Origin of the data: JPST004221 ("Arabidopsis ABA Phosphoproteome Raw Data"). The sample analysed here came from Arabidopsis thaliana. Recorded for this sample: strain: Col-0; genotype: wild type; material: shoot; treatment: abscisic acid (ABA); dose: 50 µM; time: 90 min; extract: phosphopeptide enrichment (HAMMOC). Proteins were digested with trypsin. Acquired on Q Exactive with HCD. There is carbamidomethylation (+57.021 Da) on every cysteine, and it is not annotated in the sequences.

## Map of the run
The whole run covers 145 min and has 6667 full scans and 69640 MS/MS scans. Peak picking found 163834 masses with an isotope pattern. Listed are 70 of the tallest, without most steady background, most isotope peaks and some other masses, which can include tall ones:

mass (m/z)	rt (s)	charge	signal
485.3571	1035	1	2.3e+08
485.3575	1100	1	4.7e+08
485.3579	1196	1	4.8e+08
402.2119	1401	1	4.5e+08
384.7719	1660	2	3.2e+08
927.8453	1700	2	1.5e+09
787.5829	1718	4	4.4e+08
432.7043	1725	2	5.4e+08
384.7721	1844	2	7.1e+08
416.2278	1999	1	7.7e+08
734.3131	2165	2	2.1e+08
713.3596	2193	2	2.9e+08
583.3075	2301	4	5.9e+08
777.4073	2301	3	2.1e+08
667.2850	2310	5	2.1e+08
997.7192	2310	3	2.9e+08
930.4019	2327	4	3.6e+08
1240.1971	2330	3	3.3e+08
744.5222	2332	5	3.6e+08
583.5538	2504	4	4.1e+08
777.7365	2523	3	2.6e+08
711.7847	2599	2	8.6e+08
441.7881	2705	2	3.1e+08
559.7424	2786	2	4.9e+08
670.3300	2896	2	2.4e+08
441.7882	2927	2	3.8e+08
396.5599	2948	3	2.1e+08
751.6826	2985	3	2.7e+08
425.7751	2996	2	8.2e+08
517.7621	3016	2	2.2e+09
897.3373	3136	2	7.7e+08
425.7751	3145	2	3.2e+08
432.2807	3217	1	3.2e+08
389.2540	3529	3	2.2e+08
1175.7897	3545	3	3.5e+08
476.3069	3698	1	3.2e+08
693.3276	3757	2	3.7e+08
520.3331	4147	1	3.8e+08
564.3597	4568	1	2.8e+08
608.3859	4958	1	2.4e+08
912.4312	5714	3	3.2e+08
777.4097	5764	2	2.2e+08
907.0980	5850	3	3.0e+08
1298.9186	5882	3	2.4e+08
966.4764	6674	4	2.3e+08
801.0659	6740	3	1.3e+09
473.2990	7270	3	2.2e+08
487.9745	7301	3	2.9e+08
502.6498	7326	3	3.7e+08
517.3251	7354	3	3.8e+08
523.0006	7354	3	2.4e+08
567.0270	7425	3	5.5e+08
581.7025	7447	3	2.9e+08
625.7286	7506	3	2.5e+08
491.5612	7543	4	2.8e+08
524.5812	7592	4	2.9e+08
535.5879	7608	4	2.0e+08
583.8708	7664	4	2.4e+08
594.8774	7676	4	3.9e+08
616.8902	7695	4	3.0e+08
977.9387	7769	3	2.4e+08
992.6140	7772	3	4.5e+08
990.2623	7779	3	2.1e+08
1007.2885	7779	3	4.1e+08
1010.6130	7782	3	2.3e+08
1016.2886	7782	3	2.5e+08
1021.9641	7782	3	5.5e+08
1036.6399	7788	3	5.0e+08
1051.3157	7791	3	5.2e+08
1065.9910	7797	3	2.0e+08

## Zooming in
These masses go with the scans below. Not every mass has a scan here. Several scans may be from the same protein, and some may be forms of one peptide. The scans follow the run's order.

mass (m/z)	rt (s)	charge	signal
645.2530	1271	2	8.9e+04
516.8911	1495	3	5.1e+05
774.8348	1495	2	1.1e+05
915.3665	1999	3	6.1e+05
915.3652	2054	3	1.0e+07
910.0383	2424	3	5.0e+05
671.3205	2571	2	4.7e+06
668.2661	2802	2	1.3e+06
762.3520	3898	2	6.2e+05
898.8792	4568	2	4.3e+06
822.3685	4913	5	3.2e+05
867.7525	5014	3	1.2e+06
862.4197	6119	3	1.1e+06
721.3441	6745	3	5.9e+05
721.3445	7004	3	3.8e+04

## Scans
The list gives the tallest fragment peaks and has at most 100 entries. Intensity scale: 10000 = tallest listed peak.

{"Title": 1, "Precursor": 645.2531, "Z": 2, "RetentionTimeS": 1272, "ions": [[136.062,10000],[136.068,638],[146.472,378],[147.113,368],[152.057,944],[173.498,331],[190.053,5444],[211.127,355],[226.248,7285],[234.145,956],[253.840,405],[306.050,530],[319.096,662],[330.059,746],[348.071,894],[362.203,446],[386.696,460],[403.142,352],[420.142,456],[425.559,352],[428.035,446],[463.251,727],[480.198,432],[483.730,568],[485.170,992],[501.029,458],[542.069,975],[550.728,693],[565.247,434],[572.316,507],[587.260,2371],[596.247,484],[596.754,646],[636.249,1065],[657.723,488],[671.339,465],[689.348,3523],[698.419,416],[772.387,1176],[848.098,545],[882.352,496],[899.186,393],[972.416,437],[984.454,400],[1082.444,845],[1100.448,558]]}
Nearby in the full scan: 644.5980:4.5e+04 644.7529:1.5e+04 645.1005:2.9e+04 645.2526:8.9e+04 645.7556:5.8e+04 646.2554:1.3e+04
Labelled peaks: 147.113 is y1+ +K, 234.145 is y2+ +S, 362.203 is y3+ +Q, 463.251 is y4+ +T, 689.348 is y6+ +PE, 1100.448 is y9+ +ETT[Phospho], 550.728 is y9++, 190.053 is b1+ +[Acetyl]-M[Oxidation], 319.096 is b2+ +E, 420.142 is b3+ +T, 671.339 is y6-H2O+, 772.387 is y7-H3PO4+, 386.696 is y7-H3PO4++, 1082.444 is y9-H2O+, 636.249 is precursor-H2O++
Match: [Acetyl]-M[Oxidation]ETT[Phospho]PETQSK
Posterior probability: 99%
Source protein: Trihelix transcription factor ENAP1 (ENAP1, Q8VZI9)

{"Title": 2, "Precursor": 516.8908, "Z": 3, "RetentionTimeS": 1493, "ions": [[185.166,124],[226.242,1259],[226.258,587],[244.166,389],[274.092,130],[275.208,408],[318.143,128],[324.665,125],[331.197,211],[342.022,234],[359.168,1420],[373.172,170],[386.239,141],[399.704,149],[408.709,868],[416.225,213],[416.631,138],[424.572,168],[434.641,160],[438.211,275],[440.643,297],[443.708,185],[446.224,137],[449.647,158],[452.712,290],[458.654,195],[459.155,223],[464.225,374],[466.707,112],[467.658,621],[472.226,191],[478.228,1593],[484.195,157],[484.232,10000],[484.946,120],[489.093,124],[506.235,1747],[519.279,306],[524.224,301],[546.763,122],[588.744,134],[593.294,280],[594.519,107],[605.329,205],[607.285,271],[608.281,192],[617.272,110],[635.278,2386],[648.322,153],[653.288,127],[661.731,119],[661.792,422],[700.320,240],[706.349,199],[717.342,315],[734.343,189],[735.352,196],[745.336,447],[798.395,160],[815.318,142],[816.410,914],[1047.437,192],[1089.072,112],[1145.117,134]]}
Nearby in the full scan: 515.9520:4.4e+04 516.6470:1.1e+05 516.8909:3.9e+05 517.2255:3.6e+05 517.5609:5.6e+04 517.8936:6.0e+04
Labelled peaks: 275.208 is y2+ +KK, 519.279 is y4+ +DE, 648.322 is y5+ +E, 324.665 is y5++, 815.318 is y6+ +S[Phospho], 359.168 is b3+ +RSD, 506.235 is b4+ +F, 635.278 is b5+ +E, 318.143 is b5++, 734.343 is b6+ +V, 386.239 is y3-H2O+, 717.342 is y6-H3PO4+, 816.410 is y7-H3PO4+, 408.709 is y7-H3PO4++, 546.763 is y9-H3PO4++, 617.272 is b5-H2O+, 466.707 is b8-H3PO4++, 1047.437 is b9-H3PO4+, 524.224 is b9-H3PO4++, 588.744 is b10-H3PO4++, 607.285 is a5+, 706.349 is a6+, 484.232 is precursor-H3PO4+++, 373.172 is int. DEK
Match: RSDFEVS[Phospho]EDEKK
Posterior probability: 99%
Source protein: Phosphatidylinositol/phosphatidylcholine transfer protein SFH5 (SFH5, Q8GXC6)

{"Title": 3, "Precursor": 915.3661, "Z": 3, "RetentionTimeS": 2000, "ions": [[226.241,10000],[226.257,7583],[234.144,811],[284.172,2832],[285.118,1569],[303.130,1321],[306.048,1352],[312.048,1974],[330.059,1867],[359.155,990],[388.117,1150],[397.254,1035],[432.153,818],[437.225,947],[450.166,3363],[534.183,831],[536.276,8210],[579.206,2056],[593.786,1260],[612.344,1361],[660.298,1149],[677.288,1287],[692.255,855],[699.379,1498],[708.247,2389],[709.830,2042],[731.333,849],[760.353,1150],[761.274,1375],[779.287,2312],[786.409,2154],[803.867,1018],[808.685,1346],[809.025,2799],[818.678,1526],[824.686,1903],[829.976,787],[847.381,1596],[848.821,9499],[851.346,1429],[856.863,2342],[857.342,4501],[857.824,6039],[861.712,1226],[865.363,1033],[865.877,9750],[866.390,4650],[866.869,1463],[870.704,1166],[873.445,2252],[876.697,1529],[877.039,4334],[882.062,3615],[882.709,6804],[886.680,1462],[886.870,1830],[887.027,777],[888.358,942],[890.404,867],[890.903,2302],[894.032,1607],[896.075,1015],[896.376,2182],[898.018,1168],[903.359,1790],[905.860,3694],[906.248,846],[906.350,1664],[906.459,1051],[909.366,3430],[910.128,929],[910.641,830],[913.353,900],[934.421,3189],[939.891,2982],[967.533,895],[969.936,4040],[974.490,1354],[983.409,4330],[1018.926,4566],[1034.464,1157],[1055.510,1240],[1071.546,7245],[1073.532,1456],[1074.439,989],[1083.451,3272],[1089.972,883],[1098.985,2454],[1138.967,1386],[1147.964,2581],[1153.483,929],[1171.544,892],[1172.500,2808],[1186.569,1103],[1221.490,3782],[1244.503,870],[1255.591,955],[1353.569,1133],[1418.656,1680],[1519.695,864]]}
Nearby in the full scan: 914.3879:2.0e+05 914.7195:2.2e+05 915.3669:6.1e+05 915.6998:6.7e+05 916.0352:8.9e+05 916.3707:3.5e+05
Labelled peaks: 284.172 is y2+ +HK, 397.254 is y3+ +I, 612.344 is y5+ +SQ, 699.379 is y6+ +S, 786.409 is y7+ +S, 873.445 is y8+ +S, 437.225 is y8++, 974.490 is y9+ +T, 1071.546 is y10+ +P, 536.276 is y10++, 1186.569 is y11+ +D, 593.786 is y11++, 1353.569 is y12+ +S[Phospho], 677.288 is y12++, 896.376 is y16++, 939.891 is y17++ +S, 983.409 is y18++ +S, 1018.926 is y19++ +A, 1083.451 is y20++ +E, 1147.964 is y21++ +E, 1221.490 is y22++ +M[Oxidation], 857.342 is y23+++ +Q, 303.130 is b3+ +SSQ, 450.166 is b4+ +M[Oxidation], 579.206 is b5+ +E, 708.247 is b6+ +E, 779.287 is b7+ +A, 1255.591 is y12-H3PO4+, 1418.656 is y13-H3PO4+, 709.830 is y13-H3PO4++, 1519.695 is y14-H3PO4+, 760.353 is y14-H3PO4++, 803.867 is y15-H3PO4++, 847.381 is y16-H3PO4++, 890.903 is y17-H3PO4++, 934.421 is y18-H3PO4++, 969.936 is y19-H3PO4++, 1034.464 is y20-H3PO4++, 1074.439 is y20-H2O++, 1098.985 is y21-H3PO4++, 1138.967 is y21-H2O++, 1172.500 is y22-H3PO4++, 285.118 is b3-H2O+, 432.153 is b4-H2O+, 761.274 is b7-H2O+, 882.709 is precursor-H3PO4+++, 894.032 is precursor-CH4SO+++, 909.366 is precursor-H2O+++, 534.183 is int. QM[Oxidation]EE
Match: SSQM[Oxidation]EEASSSSTYS[Phospho]DPTSSSSQIHK
Posterior probability: 99%
Source protein: U-box domain-containing protein 51 (PUB51, Q9FKG5)

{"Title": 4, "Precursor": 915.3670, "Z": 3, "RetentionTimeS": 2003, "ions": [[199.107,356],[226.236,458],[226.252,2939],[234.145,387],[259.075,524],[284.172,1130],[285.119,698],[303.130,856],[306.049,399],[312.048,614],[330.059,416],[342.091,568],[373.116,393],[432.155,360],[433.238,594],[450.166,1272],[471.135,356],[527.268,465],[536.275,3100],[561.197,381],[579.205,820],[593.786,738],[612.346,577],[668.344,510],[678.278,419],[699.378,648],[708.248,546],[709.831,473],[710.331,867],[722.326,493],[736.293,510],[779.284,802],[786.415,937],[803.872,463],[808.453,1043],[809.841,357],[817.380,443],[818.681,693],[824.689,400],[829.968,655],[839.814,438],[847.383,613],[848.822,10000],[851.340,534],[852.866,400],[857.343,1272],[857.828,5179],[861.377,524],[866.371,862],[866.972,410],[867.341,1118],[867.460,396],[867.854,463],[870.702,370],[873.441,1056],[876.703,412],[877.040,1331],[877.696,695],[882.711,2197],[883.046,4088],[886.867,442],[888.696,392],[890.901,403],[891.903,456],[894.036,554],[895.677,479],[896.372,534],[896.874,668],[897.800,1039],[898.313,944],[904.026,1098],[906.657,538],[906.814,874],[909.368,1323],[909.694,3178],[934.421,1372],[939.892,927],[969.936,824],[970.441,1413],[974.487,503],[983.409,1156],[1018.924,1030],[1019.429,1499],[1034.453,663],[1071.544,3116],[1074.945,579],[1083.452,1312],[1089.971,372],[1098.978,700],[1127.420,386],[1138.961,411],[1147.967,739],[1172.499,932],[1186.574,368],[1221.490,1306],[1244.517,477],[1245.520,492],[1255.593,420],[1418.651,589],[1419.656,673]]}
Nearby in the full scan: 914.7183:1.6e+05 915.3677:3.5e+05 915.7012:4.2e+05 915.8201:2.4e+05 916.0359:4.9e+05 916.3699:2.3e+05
The same precursor as scan 3 and at about the same time. Shared peaks include that scan's y16++, y17++, y18++, y19++, y20++, y21++, y22++ and y23+++.
Labelled peaks: 284.172 is y2+ +HK, 612.346 is y5+ +SQI, 699.378 is y6+ +S, 786.415 is y7+ +S, 873.441 is y8+ +S, 974.487 is y9+ +T, 1071.544 is y10+ +P, 536.275 is y10++, 1186.574 is y11+ +D, 593.786 is y11++, 852.866 is y15++, 896.372 is y16++ +S, 939.892 is y17++ +S, 983.409 is y18++ +S, 1018.924 is y19++ +A, 1083.452 is y20++ +E, 1147.967 is y21++ +E, 1221.490 is y22++ +M[Oxidation], 857.343 is y23+++ +Q, 303.130 is b3+ +SSQ, 450.166 is b4+ +M[Oxidation], 579.205 is b5+ +E, 708.248 is b6+ +E, 779.284 is b7+ +A, 1127.420 is b11+, 527.268 is y10-H2O++, 1255.593 is y12-H3PO4+, 1418.651 is y13-H3PO4+, 709.831 is y13-H3PO4++, 803.872 is y15-H3PO4++, 847.383 is y16-H3PO4++, 890.901 is y17-H3PO4++, 934.421 is y18-H3PO4++, 969.936 is y19-H3PO4++, 1034.453 is y20-H3PO4++, 1074.945 is y20-NH3++, 1098.978 is y21-H3PO4++, 1138.961 is y21-H2O++, 1172.499 is y22-H3PO4++, 285.119 is b3-H2O+, 432.155 is b4-H2O+, 561.197 is b5-H2O+, 882.711 is precursor-H3PO4+++, 894.036 is precursor-CH4SO+++, 909.368 is precursor-H2O+++, 909.694 is precursor-NH3+++, 199.107 is int. PT, 883.046 is precursor-H3PO4+++ isotope, 896.874 is y16++ isotope, 970.441 is y19-H3PO4++ isotope, 1019.429 is y19++ isotope, 1419.656 is y13-H3PO4+ isotope
Match: SSQM[Oxidation]EEASSSSTYS[Phospho]DPTSSSSQIHK
Posterior probability: 98%
Source protein: U-box domain-containing protein 51 (PUB51, Q9FKG5)

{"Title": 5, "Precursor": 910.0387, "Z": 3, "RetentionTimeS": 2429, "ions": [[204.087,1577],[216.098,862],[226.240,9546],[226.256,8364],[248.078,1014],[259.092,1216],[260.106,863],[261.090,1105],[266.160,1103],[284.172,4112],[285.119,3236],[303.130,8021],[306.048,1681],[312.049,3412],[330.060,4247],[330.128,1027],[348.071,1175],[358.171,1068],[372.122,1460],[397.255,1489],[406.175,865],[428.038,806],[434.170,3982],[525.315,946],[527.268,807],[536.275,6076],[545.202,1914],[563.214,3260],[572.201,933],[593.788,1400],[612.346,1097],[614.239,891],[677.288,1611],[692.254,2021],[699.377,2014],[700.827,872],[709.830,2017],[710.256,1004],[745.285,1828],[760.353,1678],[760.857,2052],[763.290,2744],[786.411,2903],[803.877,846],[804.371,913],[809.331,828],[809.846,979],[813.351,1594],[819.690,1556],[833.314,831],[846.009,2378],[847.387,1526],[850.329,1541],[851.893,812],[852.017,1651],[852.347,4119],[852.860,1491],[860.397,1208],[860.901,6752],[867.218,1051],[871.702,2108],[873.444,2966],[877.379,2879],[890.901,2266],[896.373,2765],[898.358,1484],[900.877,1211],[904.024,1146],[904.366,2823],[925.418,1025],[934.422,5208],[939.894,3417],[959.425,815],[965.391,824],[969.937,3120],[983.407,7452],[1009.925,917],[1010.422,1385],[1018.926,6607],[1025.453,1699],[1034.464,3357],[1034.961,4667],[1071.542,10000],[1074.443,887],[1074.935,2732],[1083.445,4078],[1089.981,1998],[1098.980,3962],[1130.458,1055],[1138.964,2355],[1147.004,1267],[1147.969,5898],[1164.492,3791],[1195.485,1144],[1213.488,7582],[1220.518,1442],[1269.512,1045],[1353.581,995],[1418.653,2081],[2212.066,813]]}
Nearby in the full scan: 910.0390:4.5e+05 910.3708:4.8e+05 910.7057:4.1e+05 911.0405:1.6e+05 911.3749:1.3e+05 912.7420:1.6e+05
Relative to scan 3, this peptide measures about 15.98 Da lighter. The peaks in common include that scan's y11++, y12++, y16++, y17++, y18++, y19++, y20++ and y21++. Shifted by that mass, divided by the ion's charge: that scan's b5+ to 563.214, b6+ to 692.254, b7+ to 763.290, y22++ to 1213.488, y23+++ to 852.017.
Labelled peaks: 284.172 is y2+ +HK, 397.255 is y3+ +I, 525.315 is y4+ +Q, 612.346 is y5+ +S, 699.377 is y6+ +S, 786.411 is y7+ +S, 873.444 is y8+ +S, 1071.542 is y10+ +PT, 536.275 is y10++, 593.788 is y11++ +D, 677.288 is y12++ +S[Phospho], 852.860 is y15++ +STY, 896.373 is y16++ +S, 939.894 is y17++ +S, 983.407 is y18++ +S, 1018.926 is y19++ +A, 1083.445 is y20++ +E, 1147.969 is y21++ +E, 1213.488 is y22++ +M, 809.331 is y22+++, 852.017 is y23+++ +Q, 303.130 is b3+ +SSQ, 434.170 is b4+ +M, 563.214 is b5+ +E, 692.254 is b6+ +E, 763.290 is b7+ +A, 850.329 is b8+ +S, 266.160 is y2-H2O+, 527.268 is y10-H2O++, 1418.653 is y13-H3PO4+, 709.830 is y13-H3PO4++, 760.353 is y14-H3PO4++, 803.877 is y15-H3PO4++, 847.387 is y16-H3PO4++, 890.901 is y17-H3PO4++, 934.422 is y18-H3PO4++, 969.937 is y19-H3PO4++, 1009.925 is y19-H2O++, 1034.464 is y20-H3PO4++, 1074.443 is y20-H2O++, 1074.935 is y20-NH3++, 1098.980 is y21-H3PO4++, 1138.964 is y21-H2O++, 1164.492 is y22-H3PO4++, 285.119 is b3-H2O+, 545.202 is b5-H2O+, 745.285 is b7-H2O+, 406.175 is a4+, 877.379 is precursor-H3PO4+++, 904.024 is precursor-H2O+++, 904.366 is precursor-NH3+++, 216.098 is int. SQ, 259.092 is int. EE, 260.106 is int. QM, 261.090 is int. ME, 330.128 is int. EEA, 760.857 is y14-H3PO4++ isotope, 852.347 is y23+++ isotope, 1010.422 is y19-H2O++ isotope, 1034.961 is y20-H3PO4++ isotope
Match: SSQMEEASSSSTYS[Phospho]DPTSSSSQIHK
Posterior probability: 99%
Source protein: U-box domain-containing protein 51 (PUB51, Q9FKG5)

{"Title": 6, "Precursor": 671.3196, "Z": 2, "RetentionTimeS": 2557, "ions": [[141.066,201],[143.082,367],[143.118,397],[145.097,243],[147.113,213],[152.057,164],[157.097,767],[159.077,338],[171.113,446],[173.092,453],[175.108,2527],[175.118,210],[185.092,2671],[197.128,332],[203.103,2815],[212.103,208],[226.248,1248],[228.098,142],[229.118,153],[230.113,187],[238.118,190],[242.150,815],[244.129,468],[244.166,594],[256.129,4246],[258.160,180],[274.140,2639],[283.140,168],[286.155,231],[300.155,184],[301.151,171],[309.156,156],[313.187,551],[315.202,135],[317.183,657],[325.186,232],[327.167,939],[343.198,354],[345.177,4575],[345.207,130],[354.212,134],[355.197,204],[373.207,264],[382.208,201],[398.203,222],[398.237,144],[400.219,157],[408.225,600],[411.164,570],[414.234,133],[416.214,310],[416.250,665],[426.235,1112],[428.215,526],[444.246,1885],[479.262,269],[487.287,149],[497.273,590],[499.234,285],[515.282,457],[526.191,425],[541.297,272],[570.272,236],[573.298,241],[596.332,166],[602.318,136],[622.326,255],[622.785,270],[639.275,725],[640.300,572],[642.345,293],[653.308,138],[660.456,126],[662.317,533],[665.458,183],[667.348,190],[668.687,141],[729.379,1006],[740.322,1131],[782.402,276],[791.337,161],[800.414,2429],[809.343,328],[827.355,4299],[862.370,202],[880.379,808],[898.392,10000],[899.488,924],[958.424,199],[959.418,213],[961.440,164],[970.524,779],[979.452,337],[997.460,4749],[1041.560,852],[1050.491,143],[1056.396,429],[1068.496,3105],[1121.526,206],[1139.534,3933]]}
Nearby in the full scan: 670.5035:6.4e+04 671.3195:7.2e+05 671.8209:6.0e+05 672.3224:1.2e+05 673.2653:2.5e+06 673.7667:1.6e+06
Labelled peaks: 147.113 is y1+ +K, 244.166 is y2+ +P, 411.164 is y3+ +S[Phospho], 526.191 is y4+ +D, 639.275 is y5+ +L, 740.322 is y6+ +T, 827.355 is y7+ +S, 898.392 is y8+ +A, 997.460 is y9+ +V, 499.234 is y9++, 1068.496 is y10+ +A, 1139.534 is y11+ +A, 570.272 is y11++, 203.103 is b2+ +TT, 274.140 is b3+ +A, 345.177 is b4+ +A, 444.246 is b5+ +V, 515.282 is b6+ +A, 602.318 is b7+ +S, 313.187 is y3-H3PO4+, 428.215 is y4-H3PO4+, 541.297 is y5-H3PO4+, 642.345 is y6-H3PO4+, 729.379 is y7-H3PO4+, 809.343 is y7-H2O+, 800.414 is y8-H3PO4+, 880.379 is y8-H2O+, 899.488 is y9-H3PO4+, 979.452 is y9-H2O+, 970.524 is y10-H3PO4+, 1050.491 is y10-H2O+, 1041.560 is y11-H3PO4+, 1121.526 is y11-H2O+, 185.092 is b2-H2O+, 256.129 is b3-H2O+, 327.167 is b4-H2O+, 426.235 is b5-H2O+, 497.273 is b6-H2O+, 175.108 is a2+, 317.183 is a4+, 416.250 is a5+, 487.287 is a6+, 622.326 is precursor-H3PO4++, 662.317 is precursor-H2O++, 141.066 is int. AS-H2O, 143.082 is int. AA, 143.118 is int. AV-CO, 145.097 is int. TA-CO, 159.077 is int. AS, 171.113 is int. AV, 173.092 is int. TA, 229.118 is int. LD, 242.150 is int. AAV, 244.129 is int. TAA, 343.198 is int. TAAV, 373.207 is int. ASTL
Match: TTAAVASTLDS[Phospho]PK
Posterior probability: 99%
Source protein: Mitogen-activated protein kinase 15 (MPK15, Q9C9U4)

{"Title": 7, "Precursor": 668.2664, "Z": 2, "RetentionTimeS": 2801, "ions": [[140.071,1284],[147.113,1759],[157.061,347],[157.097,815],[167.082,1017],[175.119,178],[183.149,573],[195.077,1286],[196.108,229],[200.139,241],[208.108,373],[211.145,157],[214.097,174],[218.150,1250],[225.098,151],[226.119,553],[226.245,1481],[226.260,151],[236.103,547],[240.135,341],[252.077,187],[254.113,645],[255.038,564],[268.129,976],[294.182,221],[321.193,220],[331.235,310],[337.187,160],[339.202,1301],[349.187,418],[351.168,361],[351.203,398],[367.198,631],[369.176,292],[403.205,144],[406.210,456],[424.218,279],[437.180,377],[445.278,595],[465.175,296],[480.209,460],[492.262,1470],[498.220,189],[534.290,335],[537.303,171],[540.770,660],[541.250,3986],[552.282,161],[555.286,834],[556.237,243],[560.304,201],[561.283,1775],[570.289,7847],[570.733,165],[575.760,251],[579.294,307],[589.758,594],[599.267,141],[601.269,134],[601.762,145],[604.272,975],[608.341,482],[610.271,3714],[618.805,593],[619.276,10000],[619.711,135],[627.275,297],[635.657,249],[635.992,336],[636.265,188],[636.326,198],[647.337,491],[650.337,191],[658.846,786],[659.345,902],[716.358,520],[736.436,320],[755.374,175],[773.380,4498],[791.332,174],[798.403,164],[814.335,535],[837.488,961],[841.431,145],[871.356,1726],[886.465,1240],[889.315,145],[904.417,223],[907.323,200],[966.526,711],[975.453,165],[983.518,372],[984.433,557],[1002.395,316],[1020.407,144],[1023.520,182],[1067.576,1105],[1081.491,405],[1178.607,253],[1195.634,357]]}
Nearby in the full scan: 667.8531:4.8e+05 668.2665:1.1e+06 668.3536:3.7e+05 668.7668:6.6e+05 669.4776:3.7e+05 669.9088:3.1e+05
Labelled peaks: 147.113 is y1+ +K, 218.150 is y2+ +A, 331.235 is y3+ +L, 445.278 is y4+ +N, 560.304 is y5+ +D, 647.337 is y6+ +S, 814.335 is y7+ +S[Phospho], 871.356 is y8+ +G, 984.433 is y9+ +L, 1081.491 is y10+ +P, 541.250 is y10++, 255.038 is b2+ +SS[Phospho], 465.175 is b4+ +PL, 200.139 is y2-H2O+, 716.358 is y7-H3PO4+, 773.380 is y8-H3PO4+, 886.465 is y9-H3PO4+, 983.518 is y10-H3PO4+, 492.262 is y10-H3PO4++, 575.760 is y11-H3PO4++, 157.061 is b2-H3PO4+, 254.113 is b3-H3PO4+, 367.198 is b4-H3PO4+, 424.218 is b5-H3PO4+, 907.323 is b9-H3PO4+, 1020.407 is b10-H3PO4+, 437.180 is a4+, 619.276 is precursor-H3PO4++, 183.149 is int. PL-CO, 211.145 is int. PL
Match: SS[Phospho]PLGS[Phospho]SDNLAK
Posterior probability: 90%
Also possible: S[Phospho]SPLGS[Phospho]SDNLAK - 5%
Source protein: Major facilitator superfamily protein (At1g80530, Q9M8M1)

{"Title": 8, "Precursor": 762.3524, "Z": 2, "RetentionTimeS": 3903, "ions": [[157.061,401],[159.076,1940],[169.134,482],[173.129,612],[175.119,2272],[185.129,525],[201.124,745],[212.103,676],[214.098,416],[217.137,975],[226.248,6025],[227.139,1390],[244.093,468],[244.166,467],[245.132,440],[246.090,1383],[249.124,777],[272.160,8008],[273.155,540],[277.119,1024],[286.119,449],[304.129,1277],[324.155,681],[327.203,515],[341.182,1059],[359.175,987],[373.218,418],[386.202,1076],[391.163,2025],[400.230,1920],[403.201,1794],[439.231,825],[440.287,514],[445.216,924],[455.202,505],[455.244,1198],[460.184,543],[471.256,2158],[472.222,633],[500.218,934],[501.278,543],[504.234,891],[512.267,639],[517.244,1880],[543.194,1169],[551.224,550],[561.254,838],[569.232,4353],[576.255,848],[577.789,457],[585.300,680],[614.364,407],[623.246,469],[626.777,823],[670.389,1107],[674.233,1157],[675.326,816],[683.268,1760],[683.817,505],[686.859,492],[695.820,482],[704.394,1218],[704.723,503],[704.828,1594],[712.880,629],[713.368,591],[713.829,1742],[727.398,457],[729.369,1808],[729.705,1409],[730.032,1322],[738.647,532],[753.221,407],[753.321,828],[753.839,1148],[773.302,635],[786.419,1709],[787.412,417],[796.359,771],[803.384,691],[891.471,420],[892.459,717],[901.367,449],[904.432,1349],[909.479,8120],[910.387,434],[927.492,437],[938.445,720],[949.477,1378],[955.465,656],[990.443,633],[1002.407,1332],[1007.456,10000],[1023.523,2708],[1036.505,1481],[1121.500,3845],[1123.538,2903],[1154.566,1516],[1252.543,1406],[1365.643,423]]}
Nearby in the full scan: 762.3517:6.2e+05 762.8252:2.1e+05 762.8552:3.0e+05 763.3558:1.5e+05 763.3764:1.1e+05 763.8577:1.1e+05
Labelled peaks: 569.232 is y5+, 796.359 is y7+ +LN, 1007.456 is y9+ +PN, 504.234 is y9++, 1121.500 is y10+ +N, 561.254 is y10++, 1252.543 is y11+ +M, 626.777 is y11++, 159.076 is b2+ +SA, 272.160 is b3+ +L, 403.201 is b4+ +M, 517.244 is b5+ +N, 955.465 is b9+, 273.155 is y3-H3PO4+, 471.256 is y5-H3PO4+, 551.224 is y5-H2O+, 585.300 is y6-H3PO4+, 909.479 is y9-H3PO4+, 455.244 is y9-H3PO4++, 1023.523 is y10-H3PO4+, 512.267 is y10-H3PO4++, 1154.566 is y11-H3PO4+, 577.789 is y11-H3PO4++, 500.218 is b5-NH3+, 938.445 is b9-NH3+, 244.166 is a3+, 713.368 is precursor-H3PO4++, 753.839 is precursor-NH3++, 185.129 is int. AL, 212.103 is int. NP, 217.137 is int. LM-CO, 245.132 is int. LM, 246.090 is int. MN, 359.175 is int. LMN, 439.231 is int. NPNL
Match: SALMNPNLNPTGS[Phospho]K
Posterior probability: 98%
Source protein: Trihelix transcription factor ENAP1 (ENAP1, Q8VZI9)

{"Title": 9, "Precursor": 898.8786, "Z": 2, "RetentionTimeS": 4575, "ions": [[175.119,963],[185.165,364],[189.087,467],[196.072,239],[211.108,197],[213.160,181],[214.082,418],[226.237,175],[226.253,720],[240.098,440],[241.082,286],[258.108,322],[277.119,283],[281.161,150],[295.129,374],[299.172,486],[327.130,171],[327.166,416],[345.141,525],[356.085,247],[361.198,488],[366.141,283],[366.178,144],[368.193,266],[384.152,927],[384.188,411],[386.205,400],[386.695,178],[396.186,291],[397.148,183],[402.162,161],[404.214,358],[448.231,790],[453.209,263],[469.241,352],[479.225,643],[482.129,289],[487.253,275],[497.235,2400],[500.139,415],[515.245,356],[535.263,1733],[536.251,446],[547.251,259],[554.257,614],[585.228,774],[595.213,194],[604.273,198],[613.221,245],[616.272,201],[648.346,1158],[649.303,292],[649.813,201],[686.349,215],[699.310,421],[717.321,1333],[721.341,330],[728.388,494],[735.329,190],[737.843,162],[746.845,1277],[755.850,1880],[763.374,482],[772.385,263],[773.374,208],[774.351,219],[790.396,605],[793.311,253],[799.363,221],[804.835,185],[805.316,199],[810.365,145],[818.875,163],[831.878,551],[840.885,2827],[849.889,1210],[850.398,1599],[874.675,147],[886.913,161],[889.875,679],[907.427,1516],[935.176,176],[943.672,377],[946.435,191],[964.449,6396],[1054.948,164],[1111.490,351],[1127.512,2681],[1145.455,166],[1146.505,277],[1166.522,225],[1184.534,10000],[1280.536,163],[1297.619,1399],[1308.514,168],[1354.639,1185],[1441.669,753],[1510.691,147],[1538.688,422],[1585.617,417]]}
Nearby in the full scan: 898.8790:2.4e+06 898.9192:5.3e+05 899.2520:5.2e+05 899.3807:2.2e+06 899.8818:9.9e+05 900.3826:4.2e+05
Labelled peaks: 175.119 is y1+ +R, 361.198 is y2+ +W, 448.231 is y3+ +S, 535.263 is y4+ +S, 648.346 is y5+ +I, 763.374 is y6+ +D, 850.398 is y7+ +S, 907.427 is y8+ +G, 964.449 is y9+ +G, 1127.512 is y10+ +Y, 1184.534 is y11+ +G, 1297.619 is y12+ +I, 1354.639 is y13+ +G, 1441.669 is y14+ +S, 721.341 is y14++, 804.835 is y15++ +S[Phospho], 189.087 is b2+ +TS, 356.085 is b3+ +S[Phospho], 500.139 is b5+ +SG, 613.221 is b6+ +I, 946.435 is y9-H2O+, 1166.522 is y11-H2O+, 1510.691 is y15-H3PO4+, 755.850 is y15-H3PO4++, 799.363 is y16-H3PO4++, 258.108 is b3-H3PO4+, 345.141 is b4-H3PO4+, 402.162 is b5-H3PO4+, 482.129 is b5-H2O+, 515.245 is b6-H3PO4+, 595.213 is b6-H2O+, 735.329 is b8-H3PO4+, 585.228 is a6+, 849.889 is precursor-H3PO4++, 889.875 is precursor-H2O++
Match: TSS[Phospho]SGIGYGGSDISSWR
Posterior probability: 99%
Source protein: U-box domain-containing protein 51 (PUB51, Q9FKG5)

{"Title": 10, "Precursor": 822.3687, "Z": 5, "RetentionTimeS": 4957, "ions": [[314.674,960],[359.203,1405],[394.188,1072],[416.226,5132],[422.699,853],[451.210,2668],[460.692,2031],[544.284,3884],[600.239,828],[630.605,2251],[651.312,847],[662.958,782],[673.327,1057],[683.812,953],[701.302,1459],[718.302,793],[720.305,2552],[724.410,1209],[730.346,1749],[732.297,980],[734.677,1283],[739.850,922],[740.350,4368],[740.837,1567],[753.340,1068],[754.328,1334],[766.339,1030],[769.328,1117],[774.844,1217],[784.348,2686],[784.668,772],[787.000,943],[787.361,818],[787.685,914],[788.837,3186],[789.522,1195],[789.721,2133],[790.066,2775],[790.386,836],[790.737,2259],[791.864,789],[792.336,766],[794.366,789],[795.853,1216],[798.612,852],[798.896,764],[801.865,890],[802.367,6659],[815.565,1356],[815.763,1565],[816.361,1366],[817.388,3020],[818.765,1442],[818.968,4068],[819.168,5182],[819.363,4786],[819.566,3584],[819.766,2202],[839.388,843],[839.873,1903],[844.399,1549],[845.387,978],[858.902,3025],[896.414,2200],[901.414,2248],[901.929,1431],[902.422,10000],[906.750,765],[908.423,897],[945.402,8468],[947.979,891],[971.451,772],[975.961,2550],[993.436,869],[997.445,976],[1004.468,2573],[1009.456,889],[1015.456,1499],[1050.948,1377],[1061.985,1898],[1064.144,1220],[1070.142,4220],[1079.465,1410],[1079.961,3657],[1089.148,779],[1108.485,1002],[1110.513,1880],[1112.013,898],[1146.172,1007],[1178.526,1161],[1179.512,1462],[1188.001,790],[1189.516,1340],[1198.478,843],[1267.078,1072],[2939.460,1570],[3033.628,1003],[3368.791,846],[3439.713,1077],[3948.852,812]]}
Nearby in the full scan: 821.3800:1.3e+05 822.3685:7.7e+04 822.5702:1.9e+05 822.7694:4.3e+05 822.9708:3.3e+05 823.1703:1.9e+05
Labelled peaks: no ion series assigned
Match: unidentified

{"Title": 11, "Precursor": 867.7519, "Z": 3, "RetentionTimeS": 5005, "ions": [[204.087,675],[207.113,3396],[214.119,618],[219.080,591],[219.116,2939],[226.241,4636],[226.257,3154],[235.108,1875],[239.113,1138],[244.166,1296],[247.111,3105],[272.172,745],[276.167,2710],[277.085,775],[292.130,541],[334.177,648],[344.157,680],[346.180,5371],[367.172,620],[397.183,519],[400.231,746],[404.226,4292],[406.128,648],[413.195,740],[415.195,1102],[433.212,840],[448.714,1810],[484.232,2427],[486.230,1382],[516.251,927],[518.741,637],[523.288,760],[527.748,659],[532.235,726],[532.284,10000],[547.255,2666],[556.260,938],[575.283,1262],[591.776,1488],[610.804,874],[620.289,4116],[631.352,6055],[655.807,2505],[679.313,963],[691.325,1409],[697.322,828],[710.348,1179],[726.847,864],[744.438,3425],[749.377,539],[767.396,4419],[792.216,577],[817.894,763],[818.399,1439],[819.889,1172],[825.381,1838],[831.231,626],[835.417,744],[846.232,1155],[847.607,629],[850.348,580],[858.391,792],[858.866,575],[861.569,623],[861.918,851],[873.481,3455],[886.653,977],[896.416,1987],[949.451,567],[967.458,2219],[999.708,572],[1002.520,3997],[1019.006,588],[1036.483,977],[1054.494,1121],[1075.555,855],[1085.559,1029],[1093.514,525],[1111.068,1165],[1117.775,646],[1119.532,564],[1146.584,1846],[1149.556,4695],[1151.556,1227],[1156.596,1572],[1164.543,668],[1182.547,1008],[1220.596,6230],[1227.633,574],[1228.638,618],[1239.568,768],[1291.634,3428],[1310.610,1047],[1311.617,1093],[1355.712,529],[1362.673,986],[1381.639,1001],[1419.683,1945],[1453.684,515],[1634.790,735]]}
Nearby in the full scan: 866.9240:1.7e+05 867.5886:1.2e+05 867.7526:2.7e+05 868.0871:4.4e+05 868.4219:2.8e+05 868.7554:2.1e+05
Labelled peaks: 276.167 is y2+ +TR, 404.226 is y3+ +Q, 532.284 is y4+ +Q, 631.352 is y5+ +V, 744.438 is y6+ +L, 873.481 is y7+ +E, 1002.520 is y8+ +E, 1149.556 is y9+ +M[Oxidation], 575.283 is y9++, 1220.596 is y10+ +A, 610.804 is y10++, 1291.634 is y11+ +A, 1362.673 is y12+ +A, 1419.683 is y13+ +G, 710.348 is y13++, 1634.790 is y16+ +SGA, 817.894 is y16++, 247.111 is b2+ +M[Oxidation]V, 346.180 is b3+ +V, 433.212 is b4+ +S, 697.322 is b6+ +TY, 825.381 is b7+ +Q, 896.416 is b8+ +A, 967.458 is b9+ +A, 1054.494 is b10+ +S, 1182.547 is b12+ +GA, 1239.568 is b13+ +G, 1310.610 is b14+ +A, 1381.639 is b15+ +A, 1085.559 is y9-CH4SO+, 1156.596 is y10-CH4SO+, 1227.633 is y11-CH4SO+, 1119.532 is y22-H2O++, 516.251 is b5-H2O+, 679.313 is b6-H2O+, 949.451 is b9-H2O+, 1036.483 is b10-H2O+, 1164.543 is b12-H2O+, 219.116 is a2+, 214.119 is int. AAA, 219.080 is int. AM[Oxidation], 277.085 is int. M[Oxidation]E, 292.130 is int. YQ, 406.128 is int. M[Oxidation]EE, 818.399 is y16++ isotope, 1228.638 is y11-CH4SO+ isotope, 1311.617 is b14+ isotope
Match: M[Oxidation]VVSTYQAASGAGAAAM[Oxidation]EELVQQTR
Posterior probability: 99%
Source protein: aspartate-semialdehyde dehydrogenase (Q9LQU9)

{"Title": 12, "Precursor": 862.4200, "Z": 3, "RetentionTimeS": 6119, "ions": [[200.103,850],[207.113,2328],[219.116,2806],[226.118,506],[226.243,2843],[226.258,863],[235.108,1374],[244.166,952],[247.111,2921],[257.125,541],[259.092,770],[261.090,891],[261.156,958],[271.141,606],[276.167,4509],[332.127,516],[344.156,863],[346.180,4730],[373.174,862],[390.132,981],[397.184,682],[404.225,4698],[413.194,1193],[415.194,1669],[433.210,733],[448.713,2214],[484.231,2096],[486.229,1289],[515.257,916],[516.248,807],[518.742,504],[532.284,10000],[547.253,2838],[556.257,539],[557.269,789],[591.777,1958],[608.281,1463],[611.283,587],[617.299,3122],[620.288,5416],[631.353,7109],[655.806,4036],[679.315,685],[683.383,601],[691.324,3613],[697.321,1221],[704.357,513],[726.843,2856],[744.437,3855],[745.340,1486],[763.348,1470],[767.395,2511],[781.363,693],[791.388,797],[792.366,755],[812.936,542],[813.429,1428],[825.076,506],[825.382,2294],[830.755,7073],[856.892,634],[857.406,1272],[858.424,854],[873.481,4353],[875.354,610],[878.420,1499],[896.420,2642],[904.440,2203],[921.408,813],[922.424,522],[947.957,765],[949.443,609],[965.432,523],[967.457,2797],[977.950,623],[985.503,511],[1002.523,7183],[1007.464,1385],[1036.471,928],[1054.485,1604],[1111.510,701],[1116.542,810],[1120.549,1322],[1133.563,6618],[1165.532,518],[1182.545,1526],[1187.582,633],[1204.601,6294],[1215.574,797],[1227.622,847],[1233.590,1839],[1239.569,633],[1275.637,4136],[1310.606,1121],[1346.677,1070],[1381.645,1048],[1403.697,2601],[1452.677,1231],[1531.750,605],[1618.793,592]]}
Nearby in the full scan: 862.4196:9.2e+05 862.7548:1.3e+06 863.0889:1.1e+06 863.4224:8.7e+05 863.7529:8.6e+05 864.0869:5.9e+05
Relative to scan 11, the neutral mass is about 16.00 Da lighter. The peaks in common include that scan's b15+, y2+, y3+, y4+, y5+, y6+, y7+ and y8+. Shifted by that mass: that scan's y9+ to 1133.563, y10+ to 1204.601, y11+ to 1275.637, y12+ to 1346.677, y13+ to 1403.697.
Labelled peaks: 276.167 is y2+ +TR, 404.225 is y3+ +Q, 532.284 is y4+ +Q, 631.353 is y5+ +V, 744.437 is y6+ +L, 873.481 is y7+ +E, 1002.523 is y8+ +E, 1133.563 is y9+ +M, 1204.601 is y10+ +A, 1275.637 is y11+ +A, 1346.677 is y12+ +A, 1403.697 is y13+ +G, 1531.750 is y15+ +GA, 1618.793 is y16+ +S, 247.111 is b2+ +M[Oxidation]V, 346.180 is b3+ +V, 433.210 is b4+ +S, 697.321 is b6+ +TY, 825.382 is b7+ +Q, 896.420 is b8+ +A, 967.457 is b9+ +A, 1054.485 is b10+ +S, 1111.510 is b11+ +G, 1182.545 is b12+ +A, 1239.569 is b13+ +G, 1310.606 is b14+ +A, 1381.645 is b15+ +A, 1452.677 is b16+ +A, 515.257 is y4-NH3+, 985.503 is y8-NH3+, 1116.542 is y9-NH3+, 1187.582 is y10-NH3+, 516.248 is b5-H2O+, 679.315 is b6-H2O+, 949.443 is b9-H2O+, 1036.471 is b10-H2O+, 219.116 is a2+, 200.103 is int. QA, 257.125 is int. QQ, 259.092 is int. EE, 261.090 is int. ME, 271.141 is int. QAA, 332.127 is int. AME, 390.132 is int. MEE
Match: M[Oxidation]VVSTYQAASGAGAAAMEELVQQTR
Posterior probability: 99%
Source protein: aspartate-semialdehyde dehydrogenase (Q9LQU9)

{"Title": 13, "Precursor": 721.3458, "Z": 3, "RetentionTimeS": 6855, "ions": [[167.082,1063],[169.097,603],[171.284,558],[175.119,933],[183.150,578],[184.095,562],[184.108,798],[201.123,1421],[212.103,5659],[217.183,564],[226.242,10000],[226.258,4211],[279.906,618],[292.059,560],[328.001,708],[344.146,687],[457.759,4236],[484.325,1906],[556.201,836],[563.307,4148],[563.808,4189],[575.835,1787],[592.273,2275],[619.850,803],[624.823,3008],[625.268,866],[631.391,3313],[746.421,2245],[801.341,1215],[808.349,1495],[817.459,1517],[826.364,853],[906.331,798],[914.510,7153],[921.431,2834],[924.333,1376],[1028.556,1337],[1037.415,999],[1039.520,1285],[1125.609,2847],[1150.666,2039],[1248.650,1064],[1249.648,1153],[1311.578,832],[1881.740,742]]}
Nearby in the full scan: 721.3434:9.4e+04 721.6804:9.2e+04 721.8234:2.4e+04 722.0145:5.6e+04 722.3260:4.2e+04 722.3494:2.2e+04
Labelled peaks: 175.119 is y1+ +R, 484.325 is y4+ +PVI, 631.391 is y5+ +F, 746.421 is y6+ +D, 817.459 is y7+ +A, 914.510 is y8+ +P, 457.759 is y8++, 1028.556 is y9+ +N, 1125.609 is y10+ +P, 563.307 is y10++, 619.850 is y11++ +I, 924.333 is b9+, 1037.415 is b10+ +I, 826.364 is b9-H3PO4+, 906.331 is b9-H2O+, 563.808 is y10++ isotope
Match: AS[Phospho]SGPDLSEIPNPADFPVIR
Posterior probability: 40%
Also possible: ASS[Phospho]GPDLSEIPNPADFPVIR - 40%; ASSGPDLS[Phospho]EIPNPADFPVIR - 10%
Source protein: hypothetical protein (AT9943_LOCUS22579, A0A7G2FHF4)

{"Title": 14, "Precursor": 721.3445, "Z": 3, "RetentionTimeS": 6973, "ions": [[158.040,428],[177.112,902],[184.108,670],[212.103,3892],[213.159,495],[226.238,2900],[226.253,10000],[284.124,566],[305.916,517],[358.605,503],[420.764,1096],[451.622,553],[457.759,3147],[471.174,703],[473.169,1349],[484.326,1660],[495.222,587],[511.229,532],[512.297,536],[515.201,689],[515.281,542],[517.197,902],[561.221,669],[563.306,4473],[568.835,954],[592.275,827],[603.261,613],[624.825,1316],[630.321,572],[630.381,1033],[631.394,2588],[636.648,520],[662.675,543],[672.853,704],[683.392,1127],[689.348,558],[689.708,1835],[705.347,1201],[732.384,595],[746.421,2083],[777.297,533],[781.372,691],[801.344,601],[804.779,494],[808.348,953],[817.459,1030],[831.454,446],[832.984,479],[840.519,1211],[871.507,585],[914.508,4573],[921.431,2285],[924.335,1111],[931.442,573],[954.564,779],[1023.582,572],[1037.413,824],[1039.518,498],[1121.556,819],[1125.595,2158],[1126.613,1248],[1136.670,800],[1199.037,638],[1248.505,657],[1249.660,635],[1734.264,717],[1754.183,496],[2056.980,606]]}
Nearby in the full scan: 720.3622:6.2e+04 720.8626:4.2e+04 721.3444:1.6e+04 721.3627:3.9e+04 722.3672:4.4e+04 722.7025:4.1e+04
Labelled peaks: 484.326 is y4+, 631.394 is y5+ +F, 746.421 is y6+ +D, 817.459 is y7+ +A, 914.508 is y8+ +P, 457.759 is y8++, 1125.595 is y10+ +PN, 563.306 is y10++, 515.201 is b6+, 924.335 is b9+ +LS[Phospho]E, 1037.413 is b10+ +I, 1248.505 is b12+ +PN, 921.431 is y16-H2O++, 284.124 is int. PAD, 495.222 is int. PNPAD
Match: ASSGPDLS[Phospho]EIPNPADFPVIR
Posterior probability: 60%
Also possible: AS[Phospho]SGPDLSEIPNPADFPVIR - 15%; ASS[Phospho]GPDLSEIPNPADFPVIR - 15%
Source protein: hypothetical protein (AT9943_LOCUS22579, A0A7G2FHF4)

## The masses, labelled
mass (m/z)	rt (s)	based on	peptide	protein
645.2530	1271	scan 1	[Acetyl]-M[Oxidation]ETT[Phospho]PETQSK	ENAP1
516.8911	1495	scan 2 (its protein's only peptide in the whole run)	RSDFEVS[Phospho]EDEKK	SFH5 (rests on one peptide)
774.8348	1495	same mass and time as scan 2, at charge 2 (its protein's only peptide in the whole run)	RSDFEVS[Phospho]EDEKK	SFH5 (rests on one peptide)
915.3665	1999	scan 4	SSQM[Oxidation]EEASSSSTYS[Phospho]DPTSSSSQIHK	PUB51
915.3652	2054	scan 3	SSQM[Oxidation]EEASSSSTYS[Phospho]DPTSSSSQIHK	PUB51
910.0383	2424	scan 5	SSQMEEASSSSTYS[Phospho]DPTSSSSQIHK	PUB51
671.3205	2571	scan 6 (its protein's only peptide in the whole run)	TTAAVASTLDS[Phospho]PK	MPK15 (rests on one peptide)
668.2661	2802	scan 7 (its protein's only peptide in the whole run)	SS[Phospho]PLGS[Phospho]SDNLAK (site uncertain)	Major facilitator superfamily protein (Q9M8M1) (rests on one peptide)
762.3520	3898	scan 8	SALMNPNLNPTGS[Phospho]K	ENAP1
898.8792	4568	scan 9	TSS[Phospho]SGIGYGGSDISSWR	PUB51
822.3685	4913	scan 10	unknown	-
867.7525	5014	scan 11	M[Oxidation]VVSTYQAASGAGAAAM[Oxidation]EELVQQTR	aspartate-semialdehyde dehydrogenase (Q9LQU9)
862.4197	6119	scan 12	M[Oxidation]VVSTYQAASGAGAAAMEELVQQTR	aspartate-semialdehyde dehydrogenase (Q9LQU9)
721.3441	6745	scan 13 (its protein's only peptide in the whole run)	AS[Phospho]SGPDLSEIPNPADFPVIR (site uncertain)	hypothetical protein (A0A7G2FHF4) (rests on one peptide)
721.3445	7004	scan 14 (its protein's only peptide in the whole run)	ASSGPDLS[Phospho]EIPNPADFPVIR (site uncertain)	hypothetical protein (A0A7G2FHF4) (rests on one peptide)

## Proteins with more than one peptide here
- Scans 1 and 8: 2 peptides of Trihelix transcription factor ENAP1 (ENAP1, Q8VZI9). These scans cover residues 1-10 and 119-132 of its 249 residues.
- Scans 3, 4, 5 and 9: 2 peptides of U-box domain-containing protein 51 (PUB51, Q9FKG5). These scans cover residues 254-295 of its 796 residues.